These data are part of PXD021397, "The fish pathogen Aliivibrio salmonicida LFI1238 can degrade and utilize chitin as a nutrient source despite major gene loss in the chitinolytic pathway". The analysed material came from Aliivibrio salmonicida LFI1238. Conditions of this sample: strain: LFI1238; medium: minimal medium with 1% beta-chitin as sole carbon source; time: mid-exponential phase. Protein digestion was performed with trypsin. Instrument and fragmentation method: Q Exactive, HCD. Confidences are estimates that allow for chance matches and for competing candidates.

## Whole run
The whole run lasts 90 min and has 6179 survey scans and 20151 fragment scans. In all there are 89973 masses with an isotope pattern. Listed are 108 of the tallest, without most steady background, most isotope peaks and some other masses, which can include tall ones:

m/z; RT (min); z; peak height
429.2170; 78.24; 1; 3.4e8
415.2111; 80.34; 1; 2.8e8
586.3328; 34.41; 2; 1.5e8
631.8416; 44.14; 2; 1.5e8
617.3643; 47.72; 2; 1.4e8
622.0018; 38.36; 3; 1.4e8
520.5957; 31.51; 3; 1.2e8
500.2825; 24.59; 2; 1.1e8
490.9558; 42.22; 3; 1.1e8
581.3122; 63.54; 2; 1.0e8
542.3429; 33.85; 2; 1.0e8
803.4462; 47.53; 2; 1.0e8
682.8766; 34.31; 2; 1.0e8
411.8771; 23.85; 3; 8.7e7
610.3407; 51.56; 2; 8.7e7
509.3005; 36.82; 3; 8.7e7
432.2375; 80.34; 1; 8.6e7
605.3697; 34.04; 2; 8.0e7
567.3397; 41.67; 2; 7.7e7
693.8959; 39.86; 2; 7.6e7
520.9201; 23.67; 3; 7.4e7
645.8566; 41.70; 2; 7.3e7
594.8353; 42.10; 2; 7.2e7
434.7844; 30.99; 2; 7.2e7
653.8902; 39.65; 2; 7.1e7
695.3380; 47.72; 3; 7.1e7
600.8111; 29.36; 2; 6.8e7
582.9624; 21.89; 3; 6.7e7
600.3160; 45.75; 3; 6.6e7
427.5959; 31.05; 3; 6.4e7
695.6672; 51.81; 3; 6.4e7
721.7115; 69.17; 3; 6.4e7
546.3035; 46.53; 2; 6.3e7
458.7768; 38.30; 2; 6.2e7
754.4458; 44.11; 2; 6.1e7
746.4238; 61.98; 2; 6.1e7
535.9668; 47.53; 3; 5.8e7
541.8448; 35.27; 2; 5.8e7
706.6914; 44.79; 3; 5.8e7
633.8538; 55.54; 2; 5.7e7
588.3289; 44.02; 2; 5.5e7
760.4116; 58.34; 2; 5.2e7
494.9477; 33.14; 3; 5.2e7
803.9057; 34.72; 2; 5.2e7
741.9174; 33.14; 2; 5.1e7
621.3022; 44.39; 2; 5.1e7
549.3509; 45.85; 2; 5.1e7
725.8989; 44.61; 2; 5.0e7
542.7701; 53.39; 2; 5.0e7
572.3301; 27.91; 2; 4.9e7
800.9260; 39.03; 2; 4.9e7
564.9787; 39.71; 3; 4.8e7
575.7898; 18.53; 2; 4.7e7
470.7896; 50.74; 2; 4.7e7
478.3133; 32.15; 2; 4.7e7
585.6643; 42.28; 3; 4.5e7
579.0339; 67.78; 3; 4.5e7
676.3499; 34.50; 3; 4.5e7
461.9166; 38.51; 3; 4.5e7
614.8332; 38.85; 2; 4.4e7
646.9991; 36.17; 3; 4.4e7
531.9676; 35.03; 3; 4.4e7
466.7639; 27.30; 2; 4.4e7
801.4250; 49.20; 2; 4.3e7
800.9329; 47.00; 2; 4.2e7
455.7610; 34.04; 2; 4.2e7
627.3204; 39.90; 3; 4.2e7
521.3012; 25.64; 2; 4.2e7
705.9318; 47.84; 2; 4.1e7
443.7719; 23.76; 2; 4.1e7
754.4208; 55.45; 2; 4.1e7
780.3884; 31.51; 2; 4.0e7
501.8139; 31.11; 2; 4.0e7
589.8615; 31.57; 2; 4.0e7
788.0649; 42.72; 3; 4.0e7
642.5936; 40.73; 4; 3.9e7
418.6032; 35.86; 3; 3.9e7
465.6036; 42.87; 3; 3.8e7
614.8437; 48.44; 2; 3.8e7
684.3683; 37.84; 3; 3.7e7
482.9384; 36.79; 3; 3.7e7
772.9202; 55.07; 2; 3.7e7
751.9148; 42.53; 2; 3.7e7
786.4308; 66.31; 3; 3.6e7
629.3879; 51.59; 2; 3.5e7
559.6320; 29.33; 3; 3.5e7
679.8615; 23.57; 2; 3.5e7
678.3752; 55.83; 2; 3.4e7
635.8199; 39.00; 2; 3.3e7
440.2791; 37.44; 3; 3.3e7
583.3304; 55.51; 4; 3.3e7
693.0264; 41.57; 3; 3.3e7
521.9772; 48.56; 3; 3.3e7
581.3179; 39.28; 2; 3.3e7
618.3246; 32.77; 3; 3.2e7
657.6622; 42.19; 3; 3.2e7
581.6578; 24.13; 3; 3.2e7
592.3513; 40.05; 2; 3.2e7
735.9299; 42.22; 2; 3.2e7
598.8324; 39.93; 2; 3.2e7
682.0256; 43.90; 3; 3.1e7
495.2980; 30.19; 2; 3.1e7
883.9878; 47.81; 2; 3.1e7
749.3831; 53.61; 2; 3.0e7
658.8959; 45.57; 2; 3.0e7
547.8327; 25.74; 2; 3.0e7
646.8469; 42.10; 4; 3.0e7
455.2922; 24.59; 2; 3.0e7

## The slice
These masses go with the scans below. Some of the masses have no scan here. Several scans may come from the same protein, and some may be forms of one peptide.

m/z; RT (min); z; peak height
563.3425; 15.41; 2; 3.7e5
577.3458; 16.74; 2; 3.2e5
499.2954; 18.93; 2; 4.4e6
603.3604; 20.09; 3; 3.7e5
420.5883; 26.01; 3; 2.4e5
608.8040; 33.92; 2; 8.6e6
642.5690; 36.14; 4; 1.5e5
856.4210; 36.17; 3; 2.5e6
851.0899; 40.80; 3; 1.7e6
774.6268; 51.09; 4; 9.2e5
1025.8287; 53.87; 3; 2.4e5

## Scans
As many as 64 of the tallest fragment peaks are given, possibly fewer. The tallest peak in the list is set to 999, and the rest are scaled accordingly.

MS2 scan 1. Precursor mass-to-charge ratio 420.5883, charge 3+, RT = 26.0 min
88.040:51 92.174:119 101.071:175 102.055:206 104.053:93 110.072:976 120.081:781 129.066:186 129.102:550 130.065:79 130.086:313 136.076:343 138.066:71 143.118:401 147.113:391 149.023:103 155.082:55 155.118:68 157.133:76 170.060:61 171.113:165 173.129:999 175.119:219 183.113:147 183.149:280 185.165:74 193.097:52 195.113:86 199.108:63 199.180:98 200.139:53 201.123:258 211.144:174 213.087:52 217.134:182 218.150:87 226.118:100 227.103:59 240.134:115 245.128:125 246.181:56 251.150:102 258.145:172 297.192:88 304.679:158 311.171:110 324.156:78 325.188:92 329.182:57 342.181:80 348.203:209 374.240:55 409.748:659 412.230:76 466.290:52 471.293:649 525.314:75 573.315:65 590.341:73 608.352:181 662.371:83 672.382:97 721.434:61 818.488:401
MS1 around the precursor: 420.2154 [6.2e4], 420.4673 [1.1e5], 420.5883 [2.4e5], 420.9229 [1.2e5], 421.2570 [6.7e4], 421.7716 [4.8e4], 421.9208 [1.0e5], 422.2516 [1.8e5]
Best match: AGISIPLHPGAVK, very high
Fragment assignments: 147.113: y1, 246.181: y2, 374.240: y4, 471.293: y5, 608.352: y6, 304.679: y6^2, 721.434: y7, 818.488: y8, 409.748: y8^2, 466.290: y9^2, 129.066: b2, 329.182: b4, 129.102: y1-H2O, 130.086: y1-NH3, 311.171: b4-H2O, 101.071: a2, 226.118: PGA internal, 240.134: GIS-H2O internal, 258.145: GIS internal, 325.188: PGAV internal, 348.203: PLH internal, 573.315: PLHPGA internal, 110.072: immonium H

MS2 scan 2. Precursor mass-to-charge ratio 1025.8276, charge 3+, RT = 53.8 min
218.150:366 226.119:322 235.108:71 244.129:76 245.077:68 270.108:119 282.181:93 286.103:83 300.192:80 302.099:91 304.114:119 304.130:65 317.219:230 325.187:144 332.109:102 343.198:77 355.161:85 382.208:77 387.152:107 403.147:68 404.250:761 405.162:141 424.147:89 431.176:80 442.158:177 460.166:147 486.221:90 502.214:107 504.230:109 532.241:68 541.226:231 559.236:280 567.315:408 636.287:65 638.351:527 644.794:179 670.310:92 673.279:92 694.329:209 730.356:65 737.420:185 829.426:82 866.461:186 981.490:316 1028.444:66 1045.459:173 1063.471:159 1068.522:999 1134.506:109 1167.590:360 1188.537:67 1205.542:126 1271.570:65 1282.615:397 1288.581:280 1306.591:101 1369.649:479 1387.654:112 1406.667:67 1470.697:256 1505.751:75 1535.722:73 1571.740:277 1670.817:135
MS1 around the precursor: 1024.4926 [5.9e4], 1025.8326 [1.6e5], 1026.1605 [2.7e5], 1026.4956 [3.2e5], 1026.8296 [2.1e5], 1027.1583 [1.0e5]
Best match: GTEGDVNSFGVAATVVTTSDVSDEVAYSVAK, very high
Fragment assignments: 218.150: y2, 317.219: y3, 404.250: y4, 567.315: y5, 638.351: y6, 737.420: y7, 866.461: y8, 981.490: y9, 1068.522: y10, 1167.590: y11, 1282.615: y12, 1369.649: y13, 1470.697: y14, 1571.740: y15, 1670.817: y16, 460.166: b5, 559.236: b6, 673.279: b7, 1063.471: b11, 1134.506: b12, 1205.542: b13, 1306.591: b14, 300.192: y3-NH3, 270.108: b3-H2O, 442.158: b5-H2O, 541.226: b6-H2O, 1045.459: b11-H2O, 1288.581: b14-H2O, 1387.654: b15-H2O, 226.119: AAT-H2O internal, 235.108: SF internal, 244.129: AAT internal, 245.077: DE internal, 286.103: TSD-H2O internal, 302.099: EGD internal, 304.114: TSD internal, 332.109: SDE internal, 343.198: VAAT internal, 403.147: TEGD internal, 405.162: TTSD internal, 431.176: VSDE internal

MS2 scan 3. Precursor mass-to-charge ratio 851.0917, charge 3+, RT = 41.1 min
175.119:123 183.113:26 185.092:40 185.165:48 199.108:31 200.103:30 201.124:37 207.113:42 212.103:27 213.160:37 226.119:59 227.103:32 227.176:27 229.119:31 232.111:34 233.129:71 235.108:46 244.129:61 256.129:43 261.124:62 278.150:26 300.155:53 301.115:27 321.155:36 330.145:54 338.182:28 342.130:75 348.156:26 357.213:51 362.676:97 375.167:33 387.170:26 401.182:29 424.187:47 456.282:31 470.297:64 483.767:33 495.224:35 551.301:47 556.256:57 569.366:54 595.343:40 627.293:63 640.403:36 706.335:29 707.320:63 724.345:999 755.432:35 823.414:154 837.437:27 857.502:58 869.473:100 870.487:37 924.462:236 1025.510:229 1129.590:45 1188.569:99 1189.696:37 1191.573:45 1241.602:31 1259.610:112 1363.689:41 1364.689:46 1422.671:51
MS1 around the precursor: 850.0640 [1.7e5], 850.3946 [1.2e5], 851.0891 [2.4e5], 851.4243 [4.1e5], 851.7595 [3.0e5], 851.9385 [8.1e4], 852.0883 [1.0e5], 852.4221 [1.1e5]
Best match: IDKIVADNPYYAYTTVPASMYR, very high
Fragment assignments: 175.119: y1, 338.182: y2, 556.256: y4, 627.293: y5, 724.345: y6, 362.676: y6^2, 823.414: y7, 924.462: y8, 1025.510: y9, 1188.569: y10, 1259.610: y11, 1422.671: y12, 229.119: b2, 357.213: b3, 470.297: b4, 569.366: b5, 640.403: b6, 755.432: b7, 869.473: b8, 483.767: b9^2, 1129.590: b10, 1363.689: b12, 321.155: y2-NH3, 706.335: y6-H2O, 707.320: y6-NH3, 1241.602: y11-H2O, 201.124: a2, 185.165: IV-CO internal, 207.113: YA-CO internal, 212.103: NP internal, 213.160: IV internal, 233.129: PY-CO internal, 235.108: YA internal, 244.129: DK internal, 256.129: PAS internal, 261.124: PY internal, 301.115: ADN internal, 375.167: NPY internal, 387.170: PASM internal, 424.187: PYY internal, 456.282: DKIV internal, 495.224: PYYA internal, 1364.689: b12+i

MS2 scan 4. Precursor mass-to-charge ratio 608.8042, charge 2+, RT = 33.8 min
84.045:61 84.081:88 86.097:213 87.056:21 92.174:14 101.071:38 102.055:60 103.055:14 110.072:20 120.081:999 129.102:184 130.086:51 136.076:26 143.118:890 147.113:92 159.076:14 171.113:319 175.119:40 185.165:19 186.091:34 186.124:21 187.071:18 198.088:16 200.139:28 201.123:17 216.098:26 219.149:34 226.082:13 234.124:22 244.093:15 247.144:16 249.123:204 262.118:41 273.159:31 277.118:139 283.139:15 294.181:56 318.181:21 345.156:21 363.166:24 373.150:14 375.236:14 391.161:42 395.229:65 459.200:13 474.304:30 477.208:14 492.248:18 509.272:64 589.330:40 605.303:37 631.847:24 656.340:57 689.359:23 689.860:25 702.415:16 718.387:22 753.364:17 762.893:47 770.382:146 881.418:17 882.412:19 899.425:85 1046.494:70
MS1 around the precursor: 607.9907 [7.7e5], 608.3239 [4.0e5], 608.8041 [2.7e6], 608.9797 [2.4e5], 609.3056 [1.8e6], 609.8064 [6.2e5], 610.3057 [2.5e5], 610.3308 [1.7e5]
Best match: AVFENFNTFK, very high
Fragment assignments: 147.113: y1, 294.181: y2, 395.229: y3, 509.272: y4, 656.340: y5, 770.382: y6, 899.425: y7, 1046.494: y8, 171.113: b2, 318.181: b3, 129.102: y1-H2O, 130.086: y1-NH3, 492.248: y4-NH3, 881.418: y7-H2O, 143.118: a2, 198.088: NT-H2O internal, 216.098: NT internal, 219.149: VF-CO internal, 226.082: EN-H2O internal, 234.124: NF-CO internal, 244.093: EN internal, 247.144: VF internal, 249.123: TF internal, 262.118: NF internal, 277.118: FE internal, 345.156: FNT-H2O internal, 363.166: FNT internal, 373.150: FEN-H2O internal, 391.161: FEN internal, 477.208: NFNT internal, 84.045: immonium E-H2O, 84.081: immonium K-NH3, 87.056: immonium N, 102.055: immonium E, 120.081: immonium F

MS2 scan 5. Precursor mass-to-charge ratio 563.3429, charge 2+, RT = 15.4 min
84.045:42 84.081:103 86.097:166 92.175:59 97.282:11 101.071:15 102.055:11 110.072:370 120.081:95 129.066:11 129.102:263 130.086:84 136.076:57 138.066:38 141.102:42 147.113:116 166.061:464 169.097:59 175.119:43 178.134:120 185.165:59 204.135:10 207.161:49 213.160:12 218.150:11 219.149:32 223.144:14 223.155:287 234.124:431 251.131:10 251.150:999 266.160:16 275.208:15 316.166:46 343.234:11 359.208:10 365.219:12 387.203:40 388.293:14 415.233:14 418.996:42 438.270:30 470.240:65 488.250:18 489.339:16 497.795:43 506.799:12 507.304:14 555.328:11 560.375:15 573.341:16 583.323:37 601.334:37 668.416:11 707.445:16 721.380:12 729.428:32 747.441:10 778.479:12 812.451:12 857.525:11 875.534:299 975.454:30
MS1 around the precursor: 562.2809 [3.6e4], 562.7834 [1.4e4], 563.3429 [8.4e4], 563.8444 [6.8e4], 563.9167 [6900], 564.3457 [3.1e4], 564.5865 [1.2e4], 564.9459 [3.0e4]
Best match: LHPAFATLKK, very high
Fragment assignments: 147.113: y1, 275.208: y2, 388.293: y3, 489.339: y4, 560.375: y5, 707.445: y6, 778.479: y7, 875.534: y8, 438.270: y8^2, 506.799: y9^2, 251.150: b2, 129.102: y1-H2O, 130.086: y1-NH3, 857.525: y8-H2O, 497.795: y9-H2O^2, 223.155: a2, 141.102: PA-CO internal, 169.097: PA internal, 316.166: PAF internal, 343.234: TLK internal, 387.203: PAFA internal, 488.250: PAFAT internal, 601.334: PAFATL internal, 84.081: immonium K-NH3, 86.097: immonium L/I, 110.072: immonium H, 120.081: immonium F, 507.304: y9^2+i

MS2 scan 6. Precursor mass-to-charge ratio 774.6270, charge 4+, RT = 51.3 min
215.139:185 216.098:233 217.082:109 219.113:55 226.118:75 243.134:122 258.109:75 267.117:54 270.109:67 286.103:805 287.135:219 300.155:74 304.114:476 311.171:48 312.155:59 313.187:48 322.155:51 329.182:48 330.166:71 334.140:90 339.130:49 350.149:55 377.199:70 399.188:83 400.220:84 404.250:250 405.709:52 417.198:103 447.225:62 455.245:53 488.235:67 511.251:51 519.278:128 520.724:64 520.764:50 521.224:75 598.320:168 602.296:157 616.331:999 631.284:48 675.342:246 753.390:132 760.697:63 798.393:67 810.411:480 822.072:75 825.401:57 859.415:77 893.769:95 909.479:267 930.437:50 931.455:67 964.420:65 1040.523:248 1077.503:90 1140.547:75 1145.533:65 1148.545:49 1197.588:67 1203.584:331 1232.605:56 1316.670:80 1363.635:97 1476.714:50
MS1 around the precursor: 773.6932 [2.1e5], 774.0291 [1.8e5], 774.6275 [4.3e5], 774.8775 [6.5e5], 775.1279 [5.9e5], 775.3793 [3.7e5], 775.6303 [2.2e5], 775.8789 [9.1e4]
Best match: SSELSQALC(+57.02)DNKIDAFIYMVGHPN(+0.98)GSIK, very high
Fragment assignments: 404.250: y4, 519.278: y5, 616.331: y6, 753.390: y7, 377.199: y7^2, 810.411: y8, 405.709: y8^2, 909.479: y9, 455.245: y9^2, 1040.523: y10, 520.764: y10^2, 1203.584: y11, 602.296: y11^2, 1316.670: y12, 825.401: y15^2, 1140.547: y20^2, 760.697: y20^3, 798.393: y21^3, 1232.605: y22^2, 822.072: y22^3, 893.769: y24^3, 931.455: y25^3, 304.114: b3, 417.198: b4, 598.320: y6-H2O, 300.155: y6-NH3^2, 286.103: b3-H2O, 399.188: b4-H2O, 215.139: EL-CO internal, 216.098: SQ internal, 217.082: SE internal, 219.113: AF internal, 243.134: EL internal, 270.109: PN(+0.98)G internal, 287.135: SQA internal, 311.171: LSQ-H2O internal, 312.155: SEL-H2O internal, 313.187: QAL internal, 329.182: LSQ internal, 330.166: SEL internal, 334.140: DAF internal, 350.149: HPN(+0.98) internal, 400.220: LSQA internal, 447.225: IDAF internal

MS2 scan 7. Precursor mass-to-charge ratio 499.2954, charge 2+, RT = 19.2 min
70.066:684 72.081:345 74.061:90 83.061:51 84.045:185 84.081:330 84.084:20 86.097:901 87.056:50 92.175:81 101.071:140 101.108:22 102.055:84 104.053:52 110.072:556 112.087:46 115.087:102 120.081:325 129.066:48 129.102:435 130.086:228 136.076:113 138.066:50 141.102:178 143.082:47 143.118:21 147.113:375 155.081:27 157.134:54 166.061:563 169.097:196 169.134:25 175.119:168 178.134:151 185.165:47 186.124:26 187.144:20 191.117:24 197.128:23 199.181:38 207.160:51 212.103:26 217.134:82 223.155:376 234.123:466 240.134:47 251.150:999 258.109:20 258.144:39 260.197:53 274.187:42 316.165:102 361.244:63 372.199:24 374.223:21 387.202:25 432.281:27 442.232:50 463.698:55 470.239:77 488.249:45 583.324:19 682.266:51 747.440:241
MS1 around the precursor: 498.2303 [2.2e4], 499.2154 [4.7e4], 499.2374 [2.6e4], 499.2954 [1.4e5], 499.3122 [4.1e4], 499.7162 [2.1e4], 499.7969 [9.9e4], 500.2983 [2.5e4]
Relative to scan 5, the neutral mass is about 128.10 Da lighter. Shared peaks include scan 5's b2 and y1. Shifted by that mass, divided by the ion's charge: scan 5's y3 to 260.197 (y2 here), y4 to 361.244 (y3 here), y5 to 432.281 (y4 here), y8 to 747.440 (y7 here), y8^2 to 374.223 (y7^2 here).
Best match: LHPAFATLK, very high
Fragment assignments: 147.113: y1, 260.197: y2, 361.244: y3, 432.281: y4, 747.440: y7, 374.223: y7^2, 251.150: b2, 129.102: y1-H2O, 130.086: y1-NH3, 223.155: a2, 141.102: PA-CO internal, 169.097: PA internal, 316.165: PAF internal, 387.202: PAFA internal, 488.249: PAFAT internal, 70.066: immonium P, 74.061: immonium T, 84.081: immonium K-NH3, 86.097: immonium L/I, 101.108: immonium K, 110.072: immonium H, 120.081: immonium F

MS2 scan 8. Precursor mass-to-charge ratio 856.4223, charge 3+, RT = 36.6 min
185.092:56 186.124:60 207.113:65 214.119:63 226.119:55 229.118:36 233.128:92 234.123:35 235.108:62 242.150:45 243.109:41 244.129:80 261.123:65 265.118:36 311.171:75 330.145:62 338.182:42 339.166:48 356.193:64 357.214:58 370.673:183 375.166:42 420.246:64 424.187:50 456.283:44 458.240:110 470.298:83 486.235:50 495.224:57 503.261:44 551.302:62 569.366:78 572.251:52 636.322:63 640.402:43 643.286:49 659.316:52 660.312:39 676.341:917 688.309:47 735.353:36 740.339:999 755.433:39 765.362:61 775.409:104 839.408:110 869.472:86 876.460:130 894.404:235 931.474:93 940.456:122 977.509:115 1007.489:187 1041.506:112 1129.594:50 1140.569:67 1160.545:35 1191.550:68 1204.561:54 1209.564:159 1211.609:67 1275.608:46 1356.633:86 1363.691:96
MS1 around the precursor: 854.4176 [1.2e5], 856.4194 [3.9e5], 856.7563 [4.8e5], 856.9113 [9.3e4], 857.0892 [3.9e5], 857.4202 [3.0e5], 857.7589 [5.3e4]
Compared with scan 3, this peptide measures about 15.99 Da heavier. Shared peaks include that scan's b4, b5, b6, b7, b8, b10, b12 and y2. Moved by the same mass, divided by the ion's charge: that scan's y4 to 572.251, y5 to 643.286, y6 to 740.339, y6^2 to 370.673, y7 to 839.408.
Best match: IDKIVADNPYYAYTTVPASM(+15.99)YR, very high
Fragment assignments: 338.182: y2, 572.251: y4, 643.286: y5, 740.339: y6, 370.673: y6^2, 839.408: y7, 940.456: y8, 1041.506: y9, 1204.561: y10, 1275.608: y11, 229.118: b2, 357.214: b3, 470.298: b4, 569.366: b5, 640.402: b6, 755.433: b7, 869.472: b8, 1129.594: b10, 1363.691: b12, 676.341: y6-CH4SO, 775.409: y7-CH4SO, 876.460: y8-CH4SO, 977.509: y9-CH4SO, 1140.569: y10-CH4SO, 1211.609: y11-CH4SO, 375.166: NPY internal, 424.187: PYY internal, 456.283: DKIV internal, 495.224: PYYA internal

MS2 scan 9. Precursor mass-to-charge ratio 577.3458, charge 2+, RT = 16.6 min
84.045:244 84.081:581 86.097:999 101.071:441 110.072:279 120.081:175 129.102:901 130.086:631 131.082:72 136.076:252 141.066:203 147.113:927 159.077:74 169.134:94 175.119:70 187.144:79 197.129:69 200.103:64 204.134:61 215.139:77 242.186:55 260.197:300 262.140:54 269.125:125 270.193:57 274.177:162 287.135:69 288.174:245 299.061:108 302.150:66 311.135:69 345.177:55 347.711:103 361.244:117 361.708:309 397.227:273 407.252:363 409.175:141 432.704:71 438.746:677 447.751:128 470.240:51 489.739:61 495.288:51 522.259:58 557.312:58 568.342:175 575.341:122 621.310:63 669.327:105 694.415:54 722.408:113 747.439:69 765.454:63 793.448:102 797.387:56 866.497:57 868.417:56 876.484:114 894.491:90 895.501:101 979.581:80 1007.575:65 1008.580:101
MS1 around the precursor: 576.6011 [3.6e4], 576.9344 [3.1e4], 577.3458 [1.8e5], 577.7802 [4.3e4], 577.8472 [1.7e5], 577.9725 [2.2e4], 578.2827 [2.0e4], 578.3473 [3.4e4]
Compared with scan 7, this peptide measures about 156.10 Da heavier. Shared peaks include scan 7's y1, y2, y3 and y7. Moved by the same mass: scan 7's b2 to 407.252 (b3 here).
Best match: RLHPAFATLK, very high
Fragment assignments: 147.113: y1, 260.197: y2, 361.244: y3, 747.439: y7, 270.193: b2, 407.252: b3, 575.341: b5, 288.174: b5^2, 722.408: b6, 361.708: b6^2, 793.448: b7, 397.227: b7^2, 894.491: b8, 447.751: b8^2, 1007.575: b9, 129.102: y1-H2O, 130.086: y1-NH3, 242.186: y2-H2O, 979.581: y9-H2O, 876.484: b8-H2O, 438.746: b8-H2O^2, 495.288: b9-H2O^2, 694.415: a6, 765.454: a7, 866.497: a8, 568.342: prec-H2O^2, 187.144: TL-CO internal, 197.129: TL-H2O internal, 215.139: TL internal, 84.081: immonium K-NH3, 86.097: immonium L/I, 110.072: immonium H, 120.081: immonium F, 895.501: b8+i
Likely co-fragmented peptide: GTQAQFIM(+15.99)DK/2 at m/z 577.78, with 159.077: b2, 262.140: y2, 287.135: b3, 409.175: y3, 522.259: y4, 669.327: y5, 797.387: y6

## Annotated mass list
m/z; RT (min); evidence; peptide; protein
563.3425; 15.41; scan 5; LHPAFATLKK; Exported protein (B6EL36)
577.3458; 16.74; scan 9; RLHPAFATLK; Exported protein (B6EL36)
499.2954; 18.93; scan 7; LHPAFATLK; Exported protein (B6EL36)
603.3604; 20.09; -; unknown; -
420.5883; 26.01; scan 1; AGISIPLHPGAVK; Exported protein (B6EL36)
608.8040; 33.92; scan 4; AVFENFNTFK; Exported protein (B6EL36)
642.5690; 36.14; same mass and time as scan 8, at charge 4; IDKIVADNPYYAYTTVPASM(+15.99)YR; Exported protein (B6EL36)
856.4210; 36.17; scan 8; IDKIVADNPYYAYTTVPASM(+15.99)YR; Exported protein (B6EL36)
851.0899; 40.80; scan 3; IDKIVADNPYYAYTTVPASMYR; Exported protein (B6EL36)
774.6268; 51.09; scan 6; SSELSQALC(+57.02)DNKIDAFIYMVGHPN(+0.98)GSIK; Exported protein (B6EL36)
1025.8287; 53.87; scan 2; GTEGDVNSFGVAATVVTTSDVSDEVAYSVAK; Exported protein (B6EL36)

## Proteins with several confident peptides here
- Scans 1, 2, 3, 4, 5, 6, 7, 8 and 9: 8 peptides of Exported protein (VSAL_I0356, B6EL36). These scans cover residues 179-206, 224-297 and 303-315 of its 324 residues.